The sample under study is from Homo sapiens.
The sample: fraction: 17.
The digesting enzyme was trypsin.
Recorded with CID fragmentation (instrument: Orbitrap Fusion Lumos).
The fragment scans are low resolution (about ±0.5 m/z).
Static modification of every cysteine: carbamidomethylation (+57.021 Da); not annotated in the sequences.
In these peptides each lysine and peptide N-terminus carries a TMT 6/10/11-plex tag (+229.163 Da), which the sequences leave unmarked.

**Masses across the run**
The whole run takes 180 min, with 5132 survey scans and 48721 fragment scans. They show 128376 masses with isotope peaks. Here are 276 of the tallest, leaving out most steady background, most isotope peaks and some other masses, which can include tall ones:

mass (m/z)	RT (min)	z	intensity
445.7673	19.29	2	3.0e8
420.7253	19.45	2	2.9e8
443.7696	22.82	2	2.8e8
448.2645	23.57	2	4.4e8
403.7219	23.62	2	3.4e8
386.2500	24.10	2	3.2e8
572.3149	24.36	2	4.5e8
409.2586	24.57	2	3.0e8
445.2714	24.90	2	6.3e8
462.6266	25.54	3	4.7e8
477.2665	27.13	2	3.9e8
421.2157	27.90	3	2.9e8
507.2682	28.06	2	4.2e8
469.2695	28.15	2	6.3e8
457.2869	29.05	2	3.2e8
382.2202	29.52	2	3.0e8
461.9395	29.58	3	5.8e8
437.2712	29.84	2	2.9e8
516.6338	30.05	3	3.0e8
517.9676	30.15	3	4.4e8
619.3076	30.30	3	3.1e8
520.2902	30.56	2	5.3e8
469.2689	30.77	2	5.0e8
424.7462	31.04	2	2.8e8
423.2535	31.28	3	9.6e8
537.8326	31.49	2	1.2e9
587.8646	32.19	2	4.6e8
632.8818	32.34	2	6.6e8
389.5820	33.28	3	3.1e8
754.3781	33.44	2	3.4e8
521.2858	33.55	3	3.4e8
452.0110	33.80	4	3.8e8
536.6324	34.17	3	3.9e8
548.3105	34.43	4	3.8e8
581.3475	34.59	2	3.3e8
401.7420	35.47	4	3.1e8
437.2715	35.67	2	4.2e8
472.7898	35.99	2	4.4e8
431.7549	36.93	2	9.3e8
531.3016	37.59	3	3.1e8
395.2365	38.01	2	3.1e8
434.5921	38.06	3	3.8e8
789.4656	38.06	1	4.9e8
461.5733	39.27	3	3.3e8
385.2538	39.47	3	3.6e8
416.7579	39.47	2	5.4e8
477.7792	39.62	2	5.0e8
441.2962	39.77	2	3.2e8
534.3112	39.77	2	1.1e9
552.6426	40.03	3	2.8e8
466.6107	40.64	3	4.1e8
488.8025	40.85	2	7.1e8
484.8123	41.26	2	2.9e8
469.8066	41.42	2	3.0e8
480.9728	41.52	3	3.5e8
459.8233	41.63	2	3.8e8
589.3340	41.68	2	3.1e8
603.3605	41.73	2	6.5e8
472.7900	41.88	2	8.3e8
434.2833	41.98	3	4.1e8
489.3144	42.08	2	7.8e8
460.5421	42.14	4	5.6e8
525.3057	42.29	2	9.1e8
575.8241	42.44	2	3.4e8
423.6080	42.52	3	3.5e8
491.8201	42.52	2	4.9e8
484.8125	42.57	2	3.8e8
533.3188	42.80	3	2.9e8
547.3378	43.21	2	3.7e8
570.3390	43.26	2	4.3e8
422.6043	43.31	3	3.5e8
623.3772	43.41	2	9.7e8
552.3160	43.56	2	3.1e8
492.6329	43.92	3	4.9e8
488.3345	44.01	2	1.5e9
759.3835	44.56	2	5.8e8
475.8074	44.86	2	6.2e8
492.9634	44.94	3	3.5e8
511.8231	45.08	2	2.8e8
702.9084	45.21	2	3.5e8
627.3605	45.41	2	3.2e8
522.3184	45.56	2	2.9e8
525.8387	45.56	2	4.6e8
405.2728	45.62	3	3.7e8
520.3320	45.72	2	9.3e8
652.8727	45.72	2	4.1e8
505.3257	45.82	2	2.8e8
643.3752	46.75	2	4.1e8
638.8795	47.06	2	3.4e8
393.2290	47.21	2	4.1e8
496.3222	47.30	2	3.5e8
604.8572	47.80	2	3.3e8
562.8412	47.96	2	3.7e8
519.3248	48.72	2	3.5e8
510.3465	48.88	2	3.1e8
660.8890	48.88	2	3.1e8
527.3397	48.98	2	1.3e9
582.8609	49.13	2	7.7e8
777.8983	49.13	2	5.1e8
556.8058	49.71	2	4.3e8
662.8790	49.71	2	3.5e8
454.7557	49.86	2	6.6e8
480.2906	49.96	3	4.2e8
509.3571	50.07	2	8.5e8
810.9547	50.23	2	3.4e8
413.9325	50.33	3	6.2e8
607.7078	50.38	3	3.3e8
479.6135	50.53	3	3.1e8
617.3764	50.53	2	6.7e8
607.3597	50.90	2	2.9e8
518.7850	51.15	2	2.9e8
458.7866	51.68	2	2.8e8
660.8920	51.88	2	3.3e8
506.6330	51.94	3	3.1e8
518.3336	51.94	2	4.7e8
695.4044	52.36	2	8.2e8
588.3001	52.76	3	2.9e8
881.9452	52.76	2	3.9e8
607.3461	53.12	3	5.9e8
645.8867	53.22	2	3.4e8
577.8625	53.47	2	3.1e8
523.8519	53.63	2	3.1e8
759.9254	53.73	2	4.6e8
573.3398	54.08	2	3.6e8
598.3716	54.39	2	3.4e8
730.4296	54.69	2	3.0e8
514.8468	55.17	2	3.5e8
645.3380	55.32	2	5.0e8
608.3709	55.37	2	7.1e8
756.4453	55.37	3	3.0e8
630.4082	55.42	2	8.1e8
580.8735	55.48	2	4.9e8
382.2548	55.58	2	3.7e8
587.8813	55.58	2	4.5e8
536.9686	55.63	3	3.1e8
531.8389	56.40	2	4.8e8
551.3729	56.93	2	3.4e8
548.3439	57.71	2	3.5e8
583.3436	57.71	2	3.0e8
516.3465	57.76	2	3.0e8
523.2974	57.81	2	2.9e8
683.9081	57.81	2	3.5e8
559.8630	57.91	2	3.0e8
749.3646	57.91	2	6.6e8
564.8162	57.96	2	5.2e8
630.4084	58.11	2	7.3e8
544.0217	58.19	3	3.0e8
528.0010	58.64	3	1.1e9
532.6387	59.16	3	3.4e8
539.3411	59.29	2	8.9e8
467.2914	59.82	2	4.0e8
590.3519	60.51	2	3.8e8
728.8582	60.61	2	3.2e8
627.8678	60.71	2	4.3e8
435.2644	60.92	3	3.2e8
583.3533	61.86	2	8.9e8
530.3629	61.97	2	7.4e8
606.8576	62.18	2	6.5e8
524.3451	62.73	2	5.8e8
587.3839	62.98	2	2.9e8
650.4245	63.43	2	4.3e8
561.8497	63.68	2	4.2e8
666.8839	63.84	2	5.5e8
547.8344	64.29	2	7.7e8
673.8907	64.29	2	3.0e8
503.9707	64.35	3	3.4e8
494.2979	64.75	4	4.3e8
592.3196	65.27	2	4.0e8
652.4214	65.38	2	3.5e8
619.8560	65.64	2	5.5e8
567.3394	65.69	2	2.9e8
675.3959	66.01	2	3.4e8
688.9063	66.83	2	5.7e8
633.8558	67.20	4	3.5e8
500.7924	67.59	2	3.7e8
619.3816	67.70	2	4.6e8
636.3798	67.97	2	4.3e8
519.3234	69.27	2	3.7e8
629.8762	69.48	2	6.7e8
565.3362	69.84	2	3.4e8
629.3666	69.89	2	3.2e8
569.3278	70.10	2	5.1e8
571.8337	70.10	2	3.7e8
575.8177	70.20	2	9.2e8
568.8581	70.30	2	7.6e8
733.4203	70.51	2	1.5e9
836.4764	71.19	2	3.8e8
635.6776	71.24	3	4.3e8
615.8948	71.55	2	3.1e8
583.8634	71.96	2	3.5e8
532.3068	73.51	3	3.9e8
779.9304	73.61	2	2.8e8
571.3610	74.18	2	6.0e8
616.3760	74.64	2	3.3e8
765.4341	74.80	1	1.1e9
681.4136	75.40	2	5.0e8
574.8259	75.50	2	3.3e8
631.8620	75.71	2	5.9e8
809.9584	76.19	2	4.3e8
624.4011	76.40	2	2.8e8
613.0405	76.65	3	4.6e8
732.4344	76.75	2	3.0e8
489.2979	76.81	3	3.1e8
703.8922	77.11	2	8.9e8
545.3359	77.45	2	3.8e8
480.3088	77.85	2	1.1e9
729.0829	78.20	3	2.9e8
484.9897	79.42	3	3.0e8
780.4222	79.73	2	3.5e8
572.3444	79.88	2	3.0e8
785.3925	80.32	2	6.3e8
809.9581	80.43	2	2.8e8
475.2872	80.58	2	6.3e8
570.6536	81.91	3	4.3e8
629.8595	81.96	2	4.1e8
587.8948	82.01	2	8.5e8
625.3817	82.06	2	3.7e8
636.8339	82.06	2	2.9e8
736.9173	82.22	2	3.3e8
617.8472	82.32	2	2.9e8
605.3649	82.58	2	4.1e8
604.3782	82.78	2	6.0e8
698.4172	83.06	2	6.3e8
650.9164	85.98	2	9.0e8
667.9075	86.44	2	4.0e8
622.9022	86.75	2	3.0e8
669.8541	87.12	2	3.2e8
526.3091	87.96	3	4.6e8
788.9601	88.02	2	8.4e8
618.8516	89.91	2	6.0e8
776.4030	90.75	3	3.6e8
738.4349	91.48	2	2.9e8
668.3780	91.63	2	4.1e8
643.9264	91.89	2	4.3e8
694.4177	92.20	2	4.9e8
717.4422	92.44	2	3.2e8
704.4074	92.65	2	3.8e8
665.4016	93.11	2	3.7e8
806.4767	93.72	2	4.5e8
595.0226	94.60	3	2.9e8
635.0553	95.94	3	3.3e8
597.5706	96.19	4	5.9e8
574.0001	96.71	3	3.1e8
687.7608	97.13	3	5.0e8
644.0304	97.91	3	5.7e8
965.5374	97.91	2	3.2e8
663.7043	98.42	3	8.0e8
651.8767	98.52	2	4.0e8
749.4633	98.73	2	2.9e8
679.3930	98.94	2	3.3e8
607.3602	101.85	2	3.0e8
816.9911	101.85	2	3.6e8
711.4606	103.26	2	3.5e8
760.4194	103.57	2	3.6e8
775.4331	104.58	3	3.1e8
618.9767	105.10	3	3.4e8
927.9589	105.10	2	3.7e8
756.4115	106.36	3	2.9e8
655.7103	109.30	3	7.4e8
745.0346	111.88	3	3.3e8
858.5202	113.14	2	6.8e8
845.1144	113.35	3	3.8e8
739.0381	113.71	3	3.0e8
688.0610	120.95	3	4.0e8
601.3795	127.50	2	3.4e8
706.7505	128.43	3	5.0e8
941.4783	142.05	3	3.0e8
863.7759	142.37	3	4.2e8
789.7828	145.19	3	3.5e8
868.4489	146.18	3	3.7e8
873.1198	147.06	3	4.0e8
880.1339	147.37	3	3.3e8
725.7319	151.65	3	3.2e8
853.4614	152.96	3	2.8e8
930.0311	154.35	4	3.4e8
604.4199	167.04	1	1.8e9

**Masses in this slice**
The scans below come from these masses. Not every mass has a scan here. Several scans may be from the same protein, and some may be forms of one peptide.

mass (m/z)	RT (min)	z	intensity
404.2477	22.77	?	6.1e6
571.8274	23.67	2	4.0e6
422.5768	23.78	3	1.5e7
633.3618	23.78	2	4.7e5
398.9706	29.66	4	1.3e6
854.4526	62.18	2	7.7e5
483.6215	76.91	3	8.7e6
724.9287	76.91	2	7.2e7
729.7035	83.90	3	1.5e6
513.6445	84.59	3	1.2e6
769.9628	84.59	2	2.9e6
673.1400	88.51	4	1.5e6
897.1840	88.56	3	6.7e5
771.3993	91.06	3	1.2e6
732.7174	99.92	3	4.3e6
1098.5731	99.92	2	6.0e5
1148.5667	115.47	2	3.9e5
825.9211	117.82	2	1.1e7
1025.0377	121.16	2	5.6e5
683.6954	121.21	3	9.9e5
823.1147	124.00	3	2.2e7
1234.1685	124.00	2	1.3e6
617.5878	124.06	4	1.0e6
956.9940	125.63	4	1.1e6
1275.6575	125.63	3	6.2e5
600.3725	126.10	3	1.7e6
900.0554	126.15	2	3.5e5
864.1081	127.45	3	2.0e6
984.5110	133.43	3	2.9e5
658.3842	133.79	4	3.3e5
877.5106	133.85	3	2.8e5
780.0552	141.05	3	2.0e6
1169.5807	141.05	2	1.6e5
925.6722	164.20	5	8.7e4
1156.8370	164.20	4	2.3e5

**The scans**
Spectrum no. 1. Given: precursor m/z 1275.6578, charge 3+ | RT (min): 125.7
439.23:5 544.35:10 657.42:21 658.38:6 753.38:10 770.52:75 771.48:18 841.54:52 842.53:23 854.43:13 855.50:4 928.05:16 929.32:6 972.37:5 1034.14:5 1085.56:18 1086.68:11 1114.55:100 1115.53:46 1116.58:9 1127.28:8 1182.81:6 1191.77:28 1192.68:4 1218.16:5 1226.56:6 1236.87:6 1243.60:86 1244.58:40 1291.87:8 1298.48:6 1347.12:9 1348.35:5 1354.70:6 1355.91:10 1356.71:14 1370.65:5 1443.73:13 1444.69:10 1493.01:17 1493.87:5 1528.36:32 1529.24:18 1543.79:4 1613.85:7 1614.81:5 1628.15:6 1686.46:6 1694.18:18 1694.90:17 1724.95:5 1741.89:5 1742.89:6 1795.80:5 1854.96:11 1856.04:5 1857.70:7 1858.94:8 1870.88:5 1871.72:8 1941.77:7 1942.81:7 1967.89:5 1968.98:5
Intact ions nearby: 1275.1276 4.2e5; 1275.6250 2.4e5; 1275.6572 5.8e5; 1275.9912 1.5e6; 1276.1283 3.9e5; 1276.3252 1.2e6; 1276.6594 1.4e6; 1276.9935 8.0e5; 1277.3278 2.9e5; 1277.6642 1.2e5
Assignments: 439.23 (y3); 544.35 (b3); 657.42 (b4); 658.38 (b4 isotope); 753.38 (y6); 770.52 (b5); 771.48 (b5 isotope); 841.54 (b6); 842.53 (b6 isotope); 854.43 (y7); 855.50 (y7 isotope); 928.05 (b16^2); 929.32 (y16^2); 1085.56 (b8); 1086.68 (b8 isotope); 1114.55 (y9); 1115.53 (y9 isotope); 1127.28 (b20^2); 1191.77 (b21^2); 1243.60 (y10); 1244.58 (y10 isotope); 1291.87 (b23^2); 1347.12 (b24-H2O^2); 1354.70 (b11); 1356.71 (y11); 1370.65 (y25^2); 1443.73 (y12); 1444.69 (y12 isotope); 1493.01 (y27^2); 1528.36 (y28^2); 1613.85 (b14); 1614.81 (b14 isotope); 1694.18 (b30^2); 1724.95 (b15-NH3); 1854.96 (b16); 1856.04 (b16 isotope)
Peptide call: NSLLIAPM(ox)PTASTAQILGNNESIEPYTSNIYTR [99%]
From: Ribonucleoside-diphosphate reductase large subunit (RRM1, P23921)

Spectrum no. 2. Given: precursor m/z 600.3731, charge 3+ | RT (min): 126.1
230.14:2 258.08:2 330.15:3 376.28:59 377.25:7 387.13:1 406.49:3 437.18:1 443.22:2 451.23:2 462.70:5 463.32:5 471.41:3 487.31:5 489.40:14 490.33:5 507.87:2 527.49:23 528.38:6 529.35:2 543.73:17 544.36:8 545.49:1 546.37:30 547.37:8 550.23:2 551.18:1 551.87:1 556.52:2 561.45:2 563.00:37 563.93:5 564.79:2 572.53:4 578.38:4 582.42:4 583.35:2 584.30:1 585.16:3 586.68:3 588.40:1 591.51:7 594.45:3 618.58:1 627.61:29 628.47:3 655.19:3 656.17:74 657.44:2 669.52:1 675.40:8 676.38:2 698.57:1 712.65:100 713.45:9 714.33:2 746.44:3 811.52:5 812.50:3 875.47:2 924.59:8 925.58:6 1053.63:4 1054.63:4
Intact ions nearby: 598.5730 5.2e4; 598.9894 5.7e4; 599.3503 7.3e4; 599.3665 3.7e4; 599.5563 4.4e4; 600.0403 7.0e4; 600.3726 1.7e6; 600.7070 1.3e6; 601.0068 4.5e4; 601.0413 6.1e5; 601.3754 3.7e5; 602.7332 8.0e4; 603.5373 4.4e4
Assignments: 330.15 (a1); 376.28 (y1); 377.25 (y1 isotope); 462.70 (b6^2); 489.40 (y2); 490.33 (y2 isotope); 527.49 (b7^2); 544.36 (y8^2); 546.37 (y3); 547.37 (y3 isotope); 563.00 (b8^2); 627.61 (b9^2); 656.17 (b10^2); 657.44 (y4-H2O); 675.40 (y4); 676.38 (y4 isotope); 712.65 (b11^2); 746.44 (y5); 811.52 (b5); 812.50 (b5 isotope); 875.47 (y6); 924.59 (b6); 1053.63 (b7)
Peptide call: QILQVIEAEGLK [99%]
From: Polycomb group protein ASXL1 (ASXL1, Q8IXJ9)

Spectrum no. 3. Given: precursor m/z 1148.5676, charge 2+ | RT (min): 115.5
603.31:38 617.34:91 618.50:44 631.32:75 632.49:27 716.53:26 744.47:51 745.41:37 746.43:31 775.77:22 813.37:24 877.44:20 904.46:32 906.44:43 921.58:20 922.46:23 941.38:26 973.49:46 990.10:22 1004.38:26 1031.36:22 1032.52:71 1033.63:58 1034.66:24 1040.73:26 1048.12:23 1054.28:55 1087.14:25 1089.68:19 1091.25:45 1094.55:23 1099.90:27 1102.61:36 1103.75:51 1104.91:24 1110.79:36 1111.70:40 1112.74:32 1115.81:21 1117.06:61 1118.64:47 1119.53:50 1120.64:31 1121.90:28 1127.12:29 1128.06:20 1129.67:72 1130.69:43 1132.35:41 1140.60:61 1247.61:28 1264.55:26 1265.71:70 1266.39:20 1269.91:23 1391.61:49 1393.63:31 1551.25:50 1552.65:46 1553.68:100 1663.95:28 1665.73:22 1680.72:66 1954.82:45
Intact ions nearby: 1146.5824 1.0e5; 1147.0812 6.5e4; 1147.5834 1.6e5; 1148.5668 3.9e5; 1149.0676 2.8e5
Assignments: 603.31 (a3); 617.34 (y5); 618.50 (y5 isotope); 631.32 (b3); 632.49 (b3 isotope); 716.53 (a4); 744.47 (b4); 746.43 (y6); 904.46 (b5); 906.44 (y7); 1032.52 (b6); 1033.63 (b6 isotope); 1247.61 (y10-NH3); 1264.55 (y10); 1552.65 (y12); 1665.73 (y13)
Peptide call: LCQICQNPFCEPVFVR [90%]
From: Transforming growth factor-beta receptor-associated protein 1 (TGFBRAP1, Q8WUH2)

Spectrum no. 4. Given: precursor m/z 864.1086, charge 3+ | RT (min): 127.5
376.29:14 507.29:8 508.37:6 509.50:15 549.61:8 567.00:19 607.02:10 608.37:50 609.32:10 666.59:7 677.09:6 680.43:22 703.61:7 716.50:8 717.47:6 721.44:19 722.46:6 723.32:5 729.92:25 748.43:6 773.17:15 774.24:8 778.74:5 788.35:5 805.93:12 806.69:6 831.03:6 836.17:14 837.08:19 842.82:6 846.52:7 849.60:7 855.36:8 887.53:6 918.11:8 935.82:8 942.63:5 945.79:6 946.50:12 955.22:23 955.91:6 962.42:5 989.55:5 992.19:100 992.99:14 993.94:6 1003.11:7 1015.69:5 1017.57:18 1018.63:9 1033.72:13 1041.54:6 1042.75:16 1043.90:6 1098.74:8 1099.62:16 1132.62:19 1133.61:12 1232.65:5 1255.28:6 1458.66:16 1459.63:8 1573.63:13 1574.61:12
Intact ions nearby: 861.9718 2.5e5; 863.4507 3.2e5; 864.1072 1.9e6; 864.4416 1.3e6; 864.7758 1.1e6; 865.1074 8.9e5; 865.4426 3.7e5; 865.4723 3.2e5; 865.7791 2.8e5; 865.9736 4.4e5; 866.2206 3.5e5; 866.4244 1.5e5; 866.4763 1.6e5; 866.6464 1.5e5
Assignments: 376.29 (y1); 507.29 (y2); 509.50 (y7^2); 567.00 (y8^2); 608.37 (y3); 609.32 (y3 isotope); 680.43 (b9^2); 721.44 (y4); 722.46 (y4 isotope); 729.92 (b10^2); 836.17 (b12^2); 849.60 (y5); 935.82 (b14^2); 992.19 (b15^2); 1017.57 (y7); 1018.63 (y7 isotope); 1033.72 (b16-H2O^2); 1042.75 (b16^2); 1132.62 (y8); 1133.61 (y8 isotope); 1458.66 (b10); 1459.63 (b10 isotope); 1573.63 (b11); 1574.61 (b11 isotope)
Peptide call: LCYGLNM(ox)DFVDPAQITMK [99%]
From: Ribonucleoside-diphosphate reductase large subunit (RRM1, P23921)

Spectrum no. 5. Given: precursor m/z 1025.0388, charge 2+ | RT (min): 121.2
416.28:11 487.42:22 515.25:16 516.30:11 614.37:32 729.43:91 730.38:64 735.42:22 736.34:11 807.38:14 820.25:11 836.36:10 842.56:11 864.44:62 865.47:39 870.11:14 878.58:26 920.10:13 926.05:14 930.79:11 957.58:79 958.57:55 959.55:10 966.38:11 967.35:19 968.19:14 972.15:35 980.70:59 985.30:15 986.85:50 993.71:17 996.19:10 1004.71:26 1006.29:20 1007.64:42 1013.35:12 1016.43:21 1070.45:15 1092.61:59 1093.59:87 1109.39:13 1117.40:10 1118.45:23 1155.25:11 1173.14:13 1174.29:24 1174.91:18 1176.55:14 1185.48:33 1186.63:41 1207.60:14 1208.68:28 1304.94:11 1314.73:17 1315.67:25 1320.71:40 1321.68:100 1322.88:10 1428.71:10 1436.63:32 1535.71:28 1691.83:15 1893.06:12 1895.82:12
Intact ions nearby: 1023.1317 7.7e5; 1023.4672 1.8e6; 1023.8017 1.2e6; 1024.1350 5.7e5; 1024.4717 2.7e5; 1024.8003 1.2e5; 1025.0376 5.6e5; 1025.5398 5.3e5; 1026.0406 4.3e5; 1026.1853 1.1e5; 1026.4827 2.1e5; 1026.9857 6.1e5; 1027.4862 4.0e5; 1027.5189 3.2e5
Assignments: 416.28 (b2); 487.42 (a3); 515.25 (b3); 614.37 (b4); 729.43 (b5); 735.42 (y6); 736.34 (y6 isotope); 842.56 (b6); 864.44 (y7); 865.47 (y7 isotope); 957.58 (b7); 958.57 (b7 isotope); 1092.61 (y9); 1207.60 (y10); 1314.73 (b10); 1320.71 (y11)
Peptide call: EGVVDLDLDELNVYAR [99%]
From: Nucleotidyltransferase MB21D2 (MB21D2, Q8IYB1)

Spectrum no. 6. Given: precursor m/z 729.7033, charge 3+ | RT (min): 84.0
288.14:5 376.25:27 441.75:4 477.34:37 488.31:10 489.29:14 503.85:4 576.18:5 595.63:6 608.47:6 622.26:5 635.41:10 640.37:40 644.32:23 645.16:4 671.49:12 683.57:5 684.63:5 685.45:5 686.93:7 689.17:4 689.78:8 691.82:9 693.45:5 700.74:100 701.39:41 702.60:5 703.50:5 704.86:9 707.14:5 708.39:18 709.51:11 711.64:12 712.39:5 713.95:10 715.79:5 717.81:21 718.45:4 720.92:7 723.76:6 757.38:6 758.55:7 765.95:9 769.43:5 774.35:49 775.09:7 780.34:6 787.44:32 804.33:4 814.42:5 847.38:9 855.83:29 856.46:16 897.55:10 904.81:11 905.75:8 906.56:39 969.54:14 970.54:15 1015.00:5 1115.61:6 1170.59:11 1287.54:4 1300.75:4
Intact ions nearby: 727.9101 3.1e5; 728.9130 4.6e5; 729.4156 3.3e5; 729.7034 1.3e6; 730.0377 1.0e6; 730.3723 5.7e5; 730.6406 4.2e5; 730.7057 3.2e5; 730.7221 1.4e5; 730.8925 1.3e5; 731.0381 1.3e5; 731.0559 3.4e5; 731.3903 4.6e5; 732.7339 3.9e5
Assignments: 376.25 (y1); 477.34 (y2); 635.41 (b9-H2O^2); 640.37 (y3); 644.32 (b9^2); 691.82 (b10-H2O^2); 700.74 (b10^2); 769.43 (y4-H2O); 774.35 (b11^2); 787.44 (y4); 814.42 (b5); 847.38 (b12-H2O^2 or b12-NH3^2); 855.83 (b12^2); 897.55 (b13-H2O^2); 906.56 (b13^2); 1287.54 (b9)
Peptide call: NLQDNDDDQLFYTK [99%]
From: Procollagen-lysine,2-oxoglutarate 5-dioxygenase 2 (PLOD2, O00469)

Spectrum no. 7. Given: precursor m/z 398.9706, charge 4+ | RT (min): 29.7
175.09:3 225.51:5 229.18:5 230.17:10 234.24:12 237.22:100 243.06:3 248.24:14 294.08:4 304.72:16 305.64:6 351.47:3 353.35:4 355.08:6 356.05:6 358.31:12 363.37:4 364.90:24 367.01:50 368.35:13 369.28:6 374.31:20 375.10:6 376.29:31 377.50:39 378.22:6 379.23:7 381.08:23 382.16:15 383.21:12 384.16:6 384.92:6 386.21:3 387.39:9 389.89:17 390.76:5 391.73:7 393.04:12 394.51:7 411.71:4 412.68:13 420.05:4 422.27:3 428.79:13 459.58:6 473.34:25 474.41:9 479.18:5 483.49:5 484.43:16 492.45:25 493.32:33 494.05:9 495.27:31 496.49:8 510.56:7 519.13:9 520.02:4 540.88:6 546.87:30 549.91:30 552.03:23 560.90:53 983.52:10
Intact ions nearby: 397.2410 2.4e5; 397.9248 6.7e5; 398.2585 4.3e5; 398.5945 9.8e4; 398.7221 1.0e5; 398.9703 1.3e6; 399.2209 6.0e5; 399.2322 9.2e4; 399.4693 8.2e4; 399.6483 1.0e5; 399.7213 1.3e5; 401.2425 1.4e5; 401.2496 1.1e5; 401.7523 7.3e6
Assignments: 237.22 (y2^2); 248.24 (b2^2); 304.72 (b3^2); 358.31 (b1 or y1-H2O); 363.37 (y4^2); 367.01 (y7^3); 374.31 (b7^3); 376.29 (y1); 412.68 (y8^3); 428.79 (y5^2); 473.34 (y2); 474.41 (y2 isotope); 492.45 (b6^2); 493.32 (y6^2); 495.27 (b2); 549.91 (y7^2); 552.03 (b7-H2O^2); 560.90 (b7^2); 983.52 (b6)
Peptide call: QHLEMDHPK [99%]
From: Kinetochore-associated protein 1 (KNTC1, P50748)

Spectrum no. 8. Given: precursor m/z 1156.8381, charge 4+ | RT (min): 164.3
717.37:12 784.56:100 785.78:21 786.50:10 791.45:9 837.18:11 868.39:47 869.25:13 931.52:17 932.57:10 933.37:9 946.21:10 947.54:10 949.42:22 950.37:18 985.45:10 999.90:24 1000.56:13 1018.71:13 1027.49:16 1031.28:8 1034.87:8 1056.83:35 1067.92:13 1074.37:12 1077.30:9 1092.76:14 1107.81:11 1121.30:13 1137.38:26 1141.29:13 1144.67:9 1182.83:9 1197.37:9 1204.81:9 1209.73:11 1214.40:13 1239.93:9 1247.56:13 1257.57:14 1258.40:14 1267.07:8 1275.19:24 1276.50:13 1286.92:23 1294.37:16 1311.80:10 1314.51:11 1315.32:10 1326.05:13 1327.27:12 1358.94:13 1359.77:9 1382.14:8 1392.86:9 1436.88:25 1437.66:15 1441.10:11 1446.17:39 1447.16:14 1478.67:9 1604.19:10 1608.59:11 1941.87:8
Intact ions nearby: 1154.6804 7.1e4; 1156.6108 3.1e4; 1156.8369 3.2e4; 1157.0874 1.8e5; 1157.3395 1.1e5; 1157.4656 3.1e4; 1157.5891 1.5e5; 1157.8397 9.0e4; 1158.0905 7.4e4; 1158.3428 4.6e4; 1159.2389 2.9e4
Assignments: 784.56 (y5); 791.45 (b4); 868.39 (y13^2); 931.52 (y6); 932.57 (y6 isotope); 946.21 (y15^2); 949.42 (b6); 1000.56 (y7-H2O); 1018.71 (y7); 1027.49 (y16^2); 1214.40 (y20^2 or b9-H2O); 1257.57 (y21^2); 1314.51 (y22^2); 1446.17 (b25^2)
Peptide call: DIWFGTPEGEFVSM(ox)GVISDGNSYGVPDDLLYSFPVVIK [90%]
From: Malate dehydrogenase, cytoplasmic (MDH1, P40925)

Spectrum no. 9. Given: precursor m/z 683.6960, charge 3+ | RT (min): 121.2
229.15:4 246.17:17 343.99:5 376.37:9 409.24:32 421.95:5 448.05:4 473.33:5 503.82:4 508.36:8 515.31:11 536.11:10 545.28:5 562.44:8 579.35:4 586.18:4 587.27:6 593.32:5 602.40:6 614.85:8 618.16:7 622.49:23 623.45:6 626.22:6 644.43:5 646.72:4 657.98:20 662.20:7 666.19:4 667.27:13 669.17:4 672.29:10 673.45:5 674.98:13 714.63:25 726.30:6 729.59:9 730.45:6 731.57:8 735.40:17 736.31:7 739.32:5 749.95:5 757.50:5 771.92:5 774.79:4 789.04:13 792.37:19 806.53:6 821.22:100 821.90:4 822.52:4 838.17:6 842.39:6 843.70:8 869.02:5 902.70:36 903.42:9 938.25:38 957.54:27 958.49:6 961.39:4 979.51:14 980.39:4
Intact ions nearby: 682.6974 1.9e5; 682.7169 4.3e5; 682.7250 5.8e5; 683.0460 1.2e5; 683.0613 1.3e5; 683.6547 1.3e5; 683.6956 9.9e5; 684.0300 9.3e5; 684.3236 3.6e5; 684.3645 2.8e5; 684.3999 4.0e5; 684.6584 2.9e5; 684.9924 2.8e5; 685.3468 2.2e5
The same neutral mass as scan 5, at another charge and at about the same time. Shared peaks include that scan's b3, b7 and y6.
Assignments: 229.15 (y2-NH3); 246.17 (y2); 409.24 (y3); 508.36 (y4); 515.31 (b3); 536.11 (b8^2); 593.32 (b9^2); 622.49 (y5); 623.45 (y5 isotope); 657.98 (b10^2); 714.63 (b11^2); 735.40 (y6); 736.31 (y6 isotope); 821.22 (b13^2); 902.70 (b14^2); 938.25 (b15^2); 957.54 (b7); 958.49 (b7 isotope); 979.51 (y8); 980.39 (y8 isotope)
Peptide call: EGVVDLDLDELNVYAR [99%]
From: Nucleotidyltransferase MB21D2 (MB21D2, Q8IYB1)

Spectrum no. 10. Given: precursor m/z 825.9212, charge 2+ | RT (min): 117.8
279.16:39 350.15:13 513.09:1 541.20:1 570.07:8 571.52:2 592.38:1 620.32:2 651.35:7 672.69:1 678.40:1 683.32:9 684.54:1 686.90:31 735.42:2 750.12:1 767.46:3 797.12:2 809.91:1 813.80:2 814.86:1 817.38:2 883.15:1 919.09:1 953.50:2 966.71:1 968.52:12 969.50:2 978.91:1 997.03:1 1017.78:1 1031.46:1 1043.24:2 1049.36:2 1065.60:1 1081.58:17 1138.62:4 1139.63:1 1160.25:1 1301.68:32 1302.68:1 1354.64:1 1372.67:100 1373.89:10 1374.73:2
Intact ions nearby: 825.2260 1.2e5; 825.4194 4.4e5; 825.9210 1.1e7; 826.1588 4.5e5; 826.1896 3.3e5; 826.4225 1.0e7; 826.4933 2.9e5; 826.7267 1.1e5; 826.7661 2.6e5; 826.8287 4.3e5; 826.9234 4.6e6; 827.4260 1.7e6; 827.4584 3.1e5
Assignments: 279.16 (y2); 350.15 (y3); 683.32 (y6); 968.52 (b7); 969.50 (b7 isotope); 1081.58 (b8); 1138.62 (b9); 1139.63 (b9 isotope); 1301.68 (b10); 1302.68 (b10 isotope); 1372.67 (b11)
Peptide call: YLNSGGFIGYAPY [99%]
From: Procollagen-lysine,2-oxoglutarate 5-dioxygenase 2 (PLOD2, O00469)

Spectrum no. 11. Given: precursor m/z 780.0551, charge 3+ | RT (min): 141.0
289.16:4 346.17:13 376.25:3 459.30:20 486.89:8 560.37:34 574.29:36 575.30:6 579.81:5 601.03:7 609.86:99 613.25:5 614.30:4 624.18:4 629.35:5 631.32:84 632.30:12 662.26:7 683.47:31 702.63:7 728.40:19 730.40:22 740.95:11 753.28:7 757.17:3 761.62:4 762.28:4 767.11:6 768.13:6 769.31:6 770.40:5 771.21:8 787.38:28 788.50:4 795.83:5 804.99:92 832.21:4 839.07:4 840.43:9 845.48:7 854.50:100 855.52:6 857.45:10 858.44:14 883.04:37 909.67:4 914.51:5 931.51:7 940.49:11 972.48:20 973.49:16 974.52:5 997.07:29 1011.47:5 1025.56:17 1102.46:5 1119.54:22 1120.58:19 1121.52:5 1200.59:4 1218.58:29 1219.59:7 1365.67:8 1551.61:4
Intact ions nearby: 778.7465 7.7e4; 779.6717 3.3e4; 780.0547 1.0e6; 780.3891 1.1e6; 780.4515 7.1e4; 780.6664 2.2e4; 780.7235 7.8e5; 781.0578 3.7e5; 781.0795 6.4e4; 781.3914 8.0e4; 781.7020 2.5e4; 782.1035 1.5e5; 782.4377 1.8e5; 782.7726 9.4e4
Assignments: 289.16 (y2); 346.17 (y3); 459.30 (y4); 560.37 (b8^2 or y11^2); 574.29 (y5); 575.30 (y5 isotope); 609.86 (b9^2 or y12^2); 613.25 (y6-H2O); 629.35 (b4); 631.32 (y6); 632.30 (y6 isotope); 683.47 (b10^2); 728.40 (b5); 730.40 (y7); 740.95 (b11^2); 769.31 (y8-H2O); 787.38 (y8); 788.50 (y8 isotope); 804.99 (b13^2); 840.43 (b6-NH3 or y9-H2O); 845.48 (b14-H2O^2); 854.50 (b14^2); 857.45 (b6); 858.44 (y9); 883.04 (b15^2); 931.51 (b16-H2O^2); 940.49 (b16^2); 972.48 (b7); 997.07 (b17^2); 1025.56 (b18^2); 1119.54 (b8); 1200.59 (b9-H2O); 1218.58 (b9); 1365.67 (b10); 1551.61 (b12)
Peptide call: DGNLVEDFVFDAGVGDIGNR [99%]
From: L-2-hydroxyglutarate dehydrogenase, mitochondrial (L2HGDH, Q9H9P8)

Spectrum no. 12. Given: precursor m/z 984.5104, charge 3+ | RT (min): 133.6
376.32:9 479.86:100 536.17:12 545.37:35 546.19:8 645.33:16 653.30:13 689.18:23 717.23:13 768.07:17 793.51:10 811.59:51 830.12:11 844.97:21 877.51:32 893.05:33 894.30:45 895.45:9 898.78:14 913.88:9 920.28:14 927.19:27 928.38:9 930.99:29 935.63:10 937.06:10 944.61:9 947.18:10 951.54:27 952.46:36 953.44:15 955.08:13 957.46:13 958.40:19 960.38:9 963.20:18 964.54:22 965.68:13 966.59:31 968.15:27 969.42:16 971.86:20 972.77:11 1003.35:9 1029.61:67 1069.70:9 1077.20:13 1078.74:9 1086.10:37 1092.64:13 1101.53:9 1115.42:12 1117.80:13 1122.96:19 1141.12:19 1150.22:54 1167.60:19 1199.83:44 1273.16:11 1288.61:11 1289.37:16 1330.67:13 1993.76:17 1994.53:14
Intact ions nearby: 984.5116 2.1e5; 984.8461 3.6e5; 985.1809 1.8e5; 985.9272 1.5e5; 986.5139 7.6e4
Assignments: no assignments
Peptide call: unknown

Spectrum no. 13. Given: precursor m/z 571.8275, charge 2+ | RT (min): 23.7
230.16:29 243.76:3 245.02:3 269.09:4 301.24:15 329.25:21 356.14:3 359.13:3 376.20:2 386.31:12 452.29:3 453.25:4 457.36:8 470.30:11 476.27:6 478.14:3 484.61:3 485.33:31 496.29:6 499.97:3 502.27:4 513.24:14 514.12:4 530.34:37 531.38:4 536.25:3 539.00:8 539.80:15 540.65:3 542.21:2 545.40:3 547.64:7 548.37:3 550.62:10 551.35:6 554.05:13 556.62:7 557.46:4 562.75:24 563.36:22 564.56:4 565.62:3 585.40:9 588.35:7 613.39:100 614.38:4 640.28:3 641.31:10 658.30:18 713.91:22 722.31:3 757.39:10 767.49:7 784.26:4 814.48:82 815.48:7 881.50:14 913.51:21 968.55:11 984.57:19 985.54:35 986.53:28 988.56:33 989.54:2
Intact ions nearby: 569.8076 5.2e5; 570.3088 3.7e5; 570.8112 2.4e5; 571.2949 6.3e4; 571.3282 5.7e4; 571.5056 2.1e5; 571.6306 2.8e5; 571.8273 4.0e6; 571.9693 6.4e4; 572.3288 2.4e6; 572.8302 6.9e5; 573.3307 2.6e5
Assignments: 301.24 (a1); 329.25 (b1); 359.13 (y3-NH3); 376.20 (y3); 386.31 (b2); 457.36 (a3); 485.33 (b3); 513.24 (y5-NH3); 514.12 (y5-NH3 isotope); 530.34 (y5); 531.38 (y5 isotope); 562.75 (p-H2O^2); 585.40 (a4); 613.39 (b4); 614.38 (b4 isotope); 640.28 (y6-H2O); 641.31 (y6-NH3); 658.30 (y6); 757.39 (y7); 767.49 (b6); 814.48 (y8); 815.48 (y8 isotope); 881.50 (b7); 968.55 (b8)
Peptide call: VGVQPGNSR [99%]
From: Inositol-trisphosphate 3-kinase B (ITPKB, P27987)

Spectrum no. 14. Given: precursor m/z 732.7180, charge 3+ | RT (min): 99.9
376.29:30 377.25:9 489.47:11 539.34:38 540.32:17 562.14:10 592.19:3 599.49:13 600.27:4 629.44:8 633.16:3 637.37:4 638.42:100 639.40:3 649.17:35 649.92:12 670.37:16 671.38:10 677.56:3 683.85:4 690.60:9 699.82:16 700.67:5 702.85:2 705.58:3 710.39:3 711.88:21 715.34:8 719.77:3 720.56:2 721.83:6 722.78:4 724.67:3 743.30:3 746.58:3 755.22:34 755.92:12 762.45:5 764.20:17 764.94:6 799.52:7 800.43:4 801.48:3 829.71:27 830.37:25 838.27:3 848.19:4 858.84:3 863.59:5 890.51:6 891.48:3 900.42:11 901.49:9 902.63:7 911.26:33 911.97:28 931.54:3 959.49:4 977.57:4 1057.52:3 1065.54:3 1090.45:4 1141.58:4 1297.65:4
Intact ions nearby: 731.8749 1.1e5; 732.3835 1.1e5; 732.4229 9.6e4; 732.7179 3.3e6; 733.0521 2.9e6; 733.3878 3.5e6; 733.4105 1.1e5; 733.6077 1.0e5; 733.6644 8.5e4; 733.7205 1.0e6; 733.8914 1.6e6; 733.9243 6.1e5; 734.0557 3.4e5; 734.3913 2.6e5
Assignments: 376.29 (y1); 377.25 (y1 isotope); 489.47 (b7^2); 539.34 (y2); 540.32 (y2 isotope); 599.49 (b9^2); 629.44 (b4); 649.17 (b10^2); 670.37 (y3); 690.60 (b11-H2O^2); 699.82 (b11^2); 755.22 (b12-H2O^2); 764.20 (b12^2); 799.52 (y4); 800.43 (y4 isotope); 829.71 (b13^2); 890.51 (b6); 891.48 (b6 isotope); 900.42 (y5); 911.26 (b14^2); 959.49 (b7-H2O); 977.57 (b7)
Peptide call: LASQNFSYGVTEMYK [90%]
From: L-2-hydroxyglutarate dehydrogenase, mitochondrial (L2HGDH, Q9H9P8)

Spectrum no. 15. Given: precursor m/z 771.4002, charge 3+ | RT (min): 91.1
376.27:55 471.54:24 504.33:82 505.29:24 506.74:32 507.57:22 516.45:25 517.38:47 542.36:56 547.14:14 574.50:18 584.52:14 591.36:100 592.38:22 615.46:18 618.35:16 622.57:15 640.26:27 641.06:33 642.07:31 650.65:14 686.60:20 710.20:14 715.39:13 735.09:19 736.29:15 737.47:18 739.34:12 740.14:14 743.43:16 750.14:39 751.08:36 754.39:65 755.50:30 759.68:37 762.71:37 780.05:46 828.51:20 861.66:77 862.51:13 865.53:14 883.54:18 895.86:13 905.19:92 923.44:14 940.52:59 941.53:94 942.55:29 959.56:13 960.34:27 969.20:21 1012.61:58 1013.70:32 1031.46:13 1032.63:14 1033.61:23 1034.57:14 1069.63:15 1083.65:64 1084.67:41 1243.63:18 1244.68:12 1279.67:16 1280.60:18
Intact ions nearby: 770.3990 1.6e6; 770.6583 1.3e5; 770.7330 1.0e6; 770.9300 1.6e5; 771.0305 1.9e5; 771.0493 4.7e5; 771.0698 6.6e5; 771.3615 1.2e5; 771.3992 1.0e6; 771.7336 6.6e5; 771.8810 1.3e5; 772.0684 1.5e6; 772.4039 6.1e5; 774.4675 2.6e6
Assignments: 376.27 (y1); 504.33 (y2); 505.29 (y2 isotope); 506.74 (b8^2); 542.36 (b9^2); 591.36 (y3); 592.38 (y3 isotope); 615.46 (y8^2); 622.57 (b10^2); 686.60 (y10^2); 715.39 (b12^2); 754.39 (y4); 755.50 (y4 isotope); 780.05 (b13^2); 828.51 (b6); 861.66 (b14^2); 883.54 (y5); 905.19 (b15^2); 923.44 (y6-NH3 or b7-H2O); 940.52 (y6); 941.53 (b7); 942.55 (b7 isotope); 969.20 (b16^2); 1012.61 (b8); 1013.70 (b8 isotope); 1069.63 (y7); 1083.65 (b9); 1084.67 (b9 isotope); 1243.63 (b10); 1244.68 (b10 isotope)
Peptide call: AVELEGLAACEGEYSQK [99%]
From: PAS domain-containing serine/threonine-protein kinase (PASK, Q96RG2)

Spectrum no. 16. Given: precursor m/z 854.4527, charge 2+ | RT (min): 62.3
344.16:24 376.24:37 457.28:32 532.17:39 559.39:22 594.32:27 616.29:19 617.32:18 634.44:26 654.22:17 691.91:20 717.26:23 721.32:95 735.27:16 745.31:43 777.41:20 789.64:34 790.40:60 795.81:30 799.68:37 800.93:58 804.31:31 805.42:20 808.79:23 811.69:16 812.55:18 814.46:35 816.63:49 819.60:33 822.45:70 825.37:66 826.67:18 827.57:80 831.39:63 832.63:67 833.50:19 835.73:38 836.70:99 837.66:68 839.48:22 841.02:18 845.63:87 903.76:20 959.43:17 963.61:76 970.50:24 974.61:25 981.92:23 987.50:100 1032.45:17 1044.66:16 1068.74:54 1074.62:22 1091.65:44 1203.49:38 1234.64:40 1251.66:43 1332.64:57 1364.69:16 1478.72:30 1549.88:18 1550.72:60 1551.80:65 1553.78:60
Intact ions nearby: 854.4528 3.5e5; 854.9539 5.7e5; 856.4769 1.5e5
Assignments: 344.16 (b1); 376.24 (y1); 457.28 (b2); 616.29 (y3-H2O); 634.44 (y3); 717.26 (a4); 721.32 (y4); 745.31 (b4); 845.63 (p-H2O^2); 959.43 (a6); 963.61 (y6); 970.50 (b6-NH3); 987.50 (b6); 1074.62 (b7); 1091.65 (y7); 1203.49 (b8); 1251.66 (y8); 1332.64 (b9); 1364.69 (y9)
Peptide call: NLCQLESEEK [99%]
From: Ubiquitin carboxyl-terminal hydrolase 40 (USP40, Q9NVE5)

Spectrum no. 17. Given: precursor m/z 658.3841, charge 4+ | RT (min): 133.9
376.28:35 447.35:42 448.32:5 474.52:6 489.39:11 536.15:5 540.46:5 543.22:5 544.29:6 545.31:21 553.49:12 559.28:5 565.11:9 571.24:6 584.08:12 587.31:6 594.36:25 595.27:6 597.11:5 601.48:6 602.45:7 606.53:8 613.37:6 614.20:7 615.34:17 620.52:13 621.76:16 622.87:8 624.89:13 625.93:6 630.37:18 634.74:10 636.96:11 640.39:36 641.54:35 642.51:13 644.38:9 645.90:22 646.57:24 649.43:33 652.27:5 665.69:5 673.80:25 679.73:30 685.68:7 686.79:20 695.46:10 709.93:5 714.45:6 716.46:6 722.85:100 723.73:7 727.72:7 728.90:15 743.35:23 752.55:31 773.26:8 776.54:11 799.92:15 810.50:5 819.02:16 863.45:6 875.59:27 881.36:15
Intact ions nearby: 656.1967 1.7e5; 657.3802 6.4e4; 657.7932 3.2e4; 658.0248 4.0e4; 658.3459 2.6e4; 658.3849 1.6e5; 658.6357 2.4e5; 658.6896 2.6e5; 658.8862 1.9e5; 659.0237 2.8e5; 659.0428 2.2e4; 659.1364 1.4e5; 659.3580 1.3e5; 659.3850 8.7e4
Assignments: 376.28 (y1); 447.35 (y2); 448.32 (y2 isotope); 594.36 (y3); 595.27 (y3 isotope); 606.53 (b7^2); 695.46 (y4); 819.02 (b11^2); 863.45 (y5-H2O); 875.59 (b12^2); 881.36 (y5 or y13^2)
Peptide call: KVSPPLMAPPCIWTFAK [99%]
From: Protein TMED8 (TMED8, Q6PL24)

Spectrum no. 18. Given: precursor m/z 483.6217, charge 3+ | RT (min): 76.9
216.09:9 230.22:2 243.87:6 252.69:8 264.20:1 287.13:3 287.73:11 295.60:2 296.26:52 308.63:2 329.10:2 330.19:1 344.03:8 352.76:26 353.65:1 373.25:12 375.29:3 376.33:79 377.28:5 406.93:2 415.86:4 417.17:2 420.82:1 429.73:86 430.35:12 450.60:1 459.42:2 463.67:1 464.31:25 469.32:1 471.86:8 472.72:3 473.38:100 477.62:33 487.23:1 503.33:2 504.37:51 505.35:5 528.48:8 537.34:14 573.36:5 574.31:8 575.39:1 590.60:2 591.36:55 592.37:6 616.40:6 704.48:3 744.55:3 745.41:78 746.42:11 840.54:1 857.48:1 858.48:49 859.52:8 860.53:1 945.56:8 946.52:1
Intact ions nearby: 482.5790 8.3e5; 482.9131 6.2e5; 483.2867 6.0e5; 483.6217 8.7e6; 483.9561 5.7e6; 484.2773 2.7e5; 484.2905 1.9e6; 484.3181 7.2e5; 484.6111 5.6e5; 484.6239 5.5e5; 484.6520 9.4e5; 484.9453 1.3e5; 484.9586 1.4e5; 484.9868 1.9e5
Assignments: 252.69 (y2^2); 296.26 (y3^2); 344.03 (y4-H2O^2); 352.76 (y4^2); 373.25 (b4^2); 376.33 (y1); 377.28 (y1 isotope); 417.17 (y5^2); 429.73 (b5^2); 430.35 (b2); 464.31 (b6-H2O^2); 473.38 (b6^2); 477.62 (p-H2O^3); 504.37 (y2); 505.35 (y2 isotope); 528.48 (b7-H2O^2); 537.34 (b7^2); 573.36 (y3-H2O); 574.31 (y3-NH3); 575.39 (y3-NH3 isotope); 591.36 (y3); 592.37 (y3 isotope); 616.40 (b3); 704.48 (y4); 745.41 (b4); 746.42 (b4 isotope); 858.48 (b5); 859.52 (b5 isotope); 945.56 (b6); 946.52 (b6 isotope)
Peptide call: TVWEISQK [99%]
From: Ribonucleoside-diphosphate reductase large subunit (RRM1, P23921)

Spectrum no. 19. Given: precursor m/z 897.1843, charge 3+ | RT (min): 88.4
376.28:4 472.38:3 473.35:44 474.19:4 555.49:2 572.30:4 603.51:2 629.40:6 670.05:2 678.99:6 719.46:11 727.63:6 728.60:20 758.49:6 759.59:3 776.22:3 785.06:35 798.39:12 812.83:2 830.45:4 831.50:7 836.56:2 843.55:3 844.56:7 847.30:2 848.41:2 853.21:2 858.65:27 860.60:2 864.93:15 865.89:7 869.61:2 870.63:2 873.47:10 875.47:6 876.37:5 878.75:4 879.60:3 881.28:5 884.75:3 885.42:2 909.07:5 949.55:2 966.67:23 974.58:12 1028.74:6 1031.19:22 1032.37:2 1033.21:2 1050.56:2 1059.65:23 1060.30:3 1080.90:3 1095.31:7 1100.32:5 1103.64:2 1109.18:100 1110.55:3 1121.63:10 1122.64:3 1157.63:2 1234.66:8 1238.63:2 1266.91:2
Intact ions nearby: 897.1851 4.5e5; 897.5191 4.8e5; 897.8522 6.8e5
Assignments: 376.28 (y1); 473.35 (y2); 474.19 (y2 isotope); 629.40 (y4); 678.99 (b10^2); 719.46 (b11-H2O^2); 728.60 (b11^2); 758.49 (y5); 759.59 (y5 isotope); 785.06 (b12^2); 831.50 (y14^2); 844.56 (b4); 858.65 (b13^2); 873.47 (y6); 909.07 (b14^2); 966.67 (b15^2); 974.58 (y7); 1028.74 (b6); 1031.19 (b16^2); 1059.65 (b17^2); 1103.64 (y8-H2O); 1109.18 (b18^2); 1121.63 (y8); 1122.64 (y8 isotope); 1234.66 (y9)
Peptide call: KVASPSPSGSVLFTDEGVPK [99%]
From: Isoform 2 of NADH dehydrogenase [ubiquinone] flavoprotein 3, mitochondrial (NDUFV3, P56181-2)

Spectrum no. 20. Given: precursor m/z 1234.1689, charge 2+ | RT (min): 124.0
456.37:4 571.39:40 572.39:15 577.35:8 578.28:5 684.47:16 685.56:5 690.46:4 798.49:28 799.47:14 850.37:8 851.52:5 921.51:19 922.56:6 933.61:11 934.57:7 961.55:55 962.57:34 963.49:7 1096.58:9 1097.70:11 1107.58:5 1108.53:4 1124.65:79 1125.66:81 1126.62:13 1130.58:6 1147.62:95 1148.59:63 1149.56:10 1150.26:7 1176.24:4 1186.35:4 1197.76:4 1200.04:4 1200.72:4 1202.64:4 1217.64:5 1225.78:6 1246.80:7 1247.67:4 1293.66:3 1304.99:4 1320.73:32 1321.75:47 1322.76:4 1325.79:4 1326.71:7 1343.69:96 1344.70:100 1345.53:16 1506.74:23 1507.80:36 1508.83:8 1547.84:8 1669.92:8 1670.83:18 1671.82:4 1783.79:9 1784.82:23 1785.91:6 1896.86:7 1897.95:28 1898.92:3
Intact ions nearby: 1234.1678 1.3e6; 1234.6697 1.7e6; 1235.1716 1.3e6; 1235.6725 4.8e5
Assignments: 456.37 (b2); 571.39 (b3); 572.39 (b3 isotope); 577.35 (y3); 684.47 (b4); 685.56 (b4 isotope); 690.46 (y4); 798.49 (b5); 799.47 (b5 isotope); 850.37 (y5); 851.52 (y5 isotope); 921.51 (y6); 922.56 (y6 isotope); 933.61 (a6); 961.55 (b6); 962.57 (b6 isotope); 1096.58 (a7); 1107.58 (b7-NH3); 1108.53 (b7-NH3 isotope); 1124.65 (b7); 1130.58 (y8-NH3); 1147.62 (y8); 1148.59 (y8 isotope); 1246.80 (y9); 1247.67 (y9 isotope); 1320.73 (b9); 1325.79 (y10-H2O); 1326.71 (y10-NH3); 1343.69 (y10); 1344.70 (y10 isotope); 1506.74 (y11); 1669.92 (y12); 1783.79 (y13); 1896.86 (y14)
Peptide call: IIDINYYPVPEACLSNK [99%]
From: Ribonucleoside-diphosphate reductase large subunit (RRM1, P23921)

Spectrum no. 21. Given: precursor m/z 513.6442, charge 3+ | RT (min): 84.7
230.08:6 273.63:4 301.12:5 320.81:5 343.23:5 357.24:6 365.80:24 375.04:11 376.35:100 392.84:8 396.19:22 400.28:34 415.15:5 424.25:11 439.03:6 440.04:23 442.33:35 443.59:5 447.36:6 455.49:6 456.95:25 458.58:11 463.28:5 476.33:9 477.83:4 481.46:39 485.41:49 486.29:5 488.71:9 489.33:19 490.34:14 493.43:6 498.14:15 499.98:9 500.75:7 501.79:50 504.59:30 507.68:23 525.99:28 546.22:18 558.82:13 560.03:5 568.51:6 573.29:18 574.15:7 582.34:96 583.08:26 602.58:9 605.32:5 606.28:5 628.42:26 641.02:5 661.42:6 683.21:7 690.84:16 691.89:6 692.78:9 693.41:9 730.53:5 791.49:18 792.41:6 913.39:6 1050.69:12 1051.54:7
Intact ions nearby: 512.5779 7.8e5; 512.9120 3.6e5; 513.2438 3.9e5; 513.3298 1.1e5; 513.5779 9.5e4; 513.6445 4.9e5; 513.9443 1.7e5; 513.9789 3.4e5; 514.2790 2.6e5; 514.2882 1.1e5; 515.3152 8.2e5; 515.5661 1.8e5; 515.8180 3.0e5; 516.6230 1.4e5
Assignments: 365.80 (y5-H2O^2); 375.04 (y5^2); 376.35 (y1); 396.19 (b5^2); 440.04 (b6^2); 489.33 (y2); 507.68 (p-H2O^3); 525.99 (b8^2); 546.22 (y3); 573.29 (b9-H2O^2); 582.34 (b9^2); 628.42 (b4); 661.42 (y4); 791.49 (b5); 792.41 (b5 isotope); 1050.69 (b8); 1051.54 (b8 isotope)
Peptide call: TALIYSDGLK [99%]
From: Kinetochore-associated protein 1 (KNTC1, P50748)

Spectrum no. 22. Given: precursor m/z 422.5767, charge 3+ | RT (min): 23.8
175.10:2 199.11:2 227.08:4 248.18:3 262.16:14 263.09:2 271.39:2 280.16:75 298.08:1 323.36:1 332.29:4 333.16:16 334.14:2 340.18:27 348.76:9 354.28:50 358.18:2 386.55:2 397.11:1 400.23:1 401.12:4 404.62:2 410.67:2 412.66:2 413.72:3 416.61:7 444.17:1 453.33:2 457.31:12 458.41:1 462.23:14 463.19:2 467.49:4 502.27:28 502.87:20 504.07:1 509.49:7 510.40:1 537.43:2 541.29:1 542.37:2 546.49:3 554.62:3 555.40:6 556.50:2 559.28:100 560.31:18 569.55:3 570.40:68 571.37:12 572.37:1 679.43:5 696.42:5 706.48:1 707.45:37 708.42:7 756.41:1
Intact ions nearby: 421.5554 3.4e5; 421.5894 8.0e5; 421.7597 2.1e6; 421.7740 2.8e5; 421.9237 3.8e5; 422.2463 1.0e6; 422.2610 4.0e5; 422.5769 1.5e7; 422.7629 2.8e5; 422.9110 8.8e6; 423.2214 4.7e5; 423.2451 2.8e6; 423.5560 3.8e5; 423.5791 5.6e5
Assignments: 175.10 (y1); 262.16 (y2); 280.16 (y5^2); 333.16 (y3); 348.76 (y6^2); 354.28 (b4^2); 358.18 (b1); 457.31 (b2); 458.41 (b2 isotope); 462.23 (y4); 463.19 (y4 isotope); 467.49 (b6^2); 502.87 (b7^2); 546.49 (b8^2); 559.28 (y5); 560.31 (y5 isotope); 570.40 (b3); 571.37 (b3 isotope); 696.42 (y6); 707.45 (b4); 708.42 (b4 isotope)
Peptide call: QVLHPEASR [99%]
From: Epithelial splicing regulatory protein 2 (ESRP2, Q9H6T0)

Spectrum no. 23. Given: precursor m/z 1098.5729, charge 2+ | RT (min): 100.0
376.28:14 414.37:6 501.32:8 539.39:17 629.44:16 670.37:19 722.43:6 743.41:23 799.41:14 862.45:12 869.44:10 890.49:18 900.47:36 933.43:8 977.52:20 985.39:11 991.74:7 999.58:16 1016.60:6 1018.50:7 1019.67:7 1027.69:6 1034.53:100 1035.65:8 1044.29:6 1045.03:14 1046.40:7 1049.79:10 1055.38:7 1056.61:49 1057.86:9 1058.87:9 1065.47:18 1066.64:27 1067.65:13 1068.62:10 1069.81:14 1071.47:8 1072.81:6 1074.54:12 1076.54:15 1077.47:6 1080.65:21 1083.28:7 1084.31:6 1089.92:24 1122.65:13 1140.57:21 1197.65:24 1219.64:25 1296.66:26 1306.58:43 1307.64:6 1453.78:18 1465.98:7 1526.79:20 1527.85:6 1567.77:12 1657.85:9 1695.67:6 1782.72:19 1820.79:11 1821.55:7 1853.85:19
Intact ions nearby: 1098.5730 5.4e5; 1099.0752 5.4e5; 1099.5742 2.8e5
Same neutral mass as scan 14, in a different charge state and at about the same time. The peaks in common include scan 14's b4, b6, b7, y1, y2, y3, y4 and y5.
Assignments: 376.28 (y1); 414.37 (b2); 501.32 (b3); 539.39 (y2); 629.44 (b4); 670.37 (y3); 743.41 (b5); 799.41 (y4); 862.45 (a6); 890.49 (b6); 900.47 (y5); 977.52 (b7); 999.58 (y6); 1056.61 (y7); 1122.65 (b8-H2O); 1140.57 (b8); 1197.65 (b9); 1219.64 (y8); 1296.66 (b10); 1306.58 (y9); 1307.64 (y9 isotope); 1453.78 (y10); 1526.79 (b12); 1527.85 (b12 isotope); 1567.77 (y11); 1657.85 (b13); 1782.72 (y13); 1820.79 (b14); 1853.85 (y14)
Peptide call: LASQNFSYGVTEMYK [99%]
From: L-2-hydroxyglutarate dehydrogenase, mitochondrial (L2HGDH, Q9H9P8)

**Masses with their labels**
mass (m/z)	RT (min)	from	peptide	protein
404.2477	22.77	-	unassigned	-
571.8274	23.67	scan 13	VGVQPGNSR	ITPKB
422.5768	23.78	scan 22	QVLHPEASR	ESRP2
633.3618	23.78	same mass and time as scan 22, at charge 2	QVLHPEASR	ESRP2
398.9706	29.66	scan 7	QHLEMDHPK	KNTC1
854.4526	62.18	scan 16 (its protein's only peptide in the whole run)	NLCQLESEEK	USP40 (rests on one peptide)
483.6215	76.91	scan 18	TVWEISQK	RRM1
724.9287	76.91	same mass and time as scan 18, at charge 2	TVWEISQK	RRM1
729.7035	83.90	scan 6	NLQDNDDDQLFYTK	PLOD2
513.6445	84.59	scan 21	TALIYSDGLK	KNTC1
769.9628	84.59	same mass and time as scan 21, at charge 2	TALIYSDGLK	KNTC1
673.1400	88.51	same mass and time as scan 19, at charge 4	KVASPSPSGSVLFTDEGVPK	NDUFV3
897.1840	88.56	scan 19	KVASPSPSGSVLFTDEGVPK	NDUFV3
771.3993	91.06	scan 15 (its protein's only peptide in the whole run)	AVELEGLAACEGEYSQK	PASK (rests on one peptide)
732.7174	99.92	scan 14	LASQNFSYGVTEMYK	L2HGDH
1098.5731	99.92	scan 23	LASQNFSYGVTEMYK	L2HGDH
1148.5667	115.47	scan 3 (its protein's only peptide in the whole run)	LCQICQNPFCEPVFVR	TGFBRAP1 (rests on one peptide)
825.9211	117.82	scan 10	YLNSGGFIGYAPY	PLOD2
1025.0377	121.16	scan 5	EGVVDLDLDELNVYAR	MB21D2
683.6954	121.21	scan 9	EGVVDLDLDELNVYAR	MB21D2
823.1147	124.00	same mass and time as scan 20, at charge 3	IIDINYYPVPEACLSNK	RRM1
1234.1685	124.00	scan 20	IIDINYYPVPEACLSNK	RRM1
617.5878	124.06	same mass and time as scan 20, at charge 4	IIDINYYPVPEACLSNK	RRM1
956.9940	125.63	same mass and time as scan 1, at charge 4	NSLLIAPM(ox)PTASTAQILGNNESIEPYTSNIYTR	RRM1
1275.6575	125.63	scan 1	NSLLIAPM(ox)PTASTAQILGNNESIEPYTSNIYTR	RRM1
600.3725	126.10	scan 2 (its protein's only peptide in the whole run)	QILQVIEAEGLK	ASXL1 (rests on one peptide)
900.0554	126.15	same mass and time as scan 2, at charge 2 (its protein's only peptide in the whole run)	QILQVIEAEGLK	ASXL1 (rests on one peptide)
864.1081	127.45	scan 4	LCYGLNM(ox)DFVDPAQITMK	RRM1
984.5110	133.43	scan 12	unassigned	-
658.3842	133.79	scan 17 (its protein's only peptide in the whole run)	KVSPPLMAPPCIWTFAK	TMED8 (rests on one peptide)
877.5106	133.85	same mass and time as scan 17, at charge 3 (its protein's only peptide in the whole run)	KVSPPLMAPPCIWTFAK	TMED8 (rests on one peptide)
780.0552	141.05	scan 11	DGNLVEDFVFDAGVGDIGNR	L2HGDH
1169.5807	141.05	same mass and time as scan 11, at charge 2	DGNLVEDFVFDAGVGDIGNR	L2HGDH
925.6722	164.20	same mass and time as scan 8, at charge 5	DIWFGTPEGEFVSM(ox)GVISDGNSYGVPDDLLYSFPVVIK	MDH1
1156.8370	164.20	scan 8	DIWFGTPEGEFVSM(ox)GVISDGNSYGVPDDLLYSFPVVIK	MDH1

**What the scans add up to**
- Scans 1, 4, 18 and 20: 4 peptides of Ribonucleoside-diphosphate reductase large subunit (RRM1, P23921). These scans cover residues 25-42, 480-496, 595-627 and 682-689 of its 792 residues.
- Scans 6 and 10: 2 peptides of Procollagen-lysine,2-oxoglutarate 5-dioxygenase 2 (PLOD2, O00469). These scans cover residues 163-175 and 184-197 of its 737 residues.
- Scans 7 and 21: 2 peptides of Kinetochore-associated protein 1 (KNTC1, P50748). These scans cover residues 504-513 and 821-829 of its 2209 residues.
- Scans 11, 14 and 23: 2 peptides of L-2-hydroxyglutarate dehydrogenase, mitochondrial (L2HGDH, Q9H9P8). These scans cover residues 360-374 and 412-431 of its 463 residues.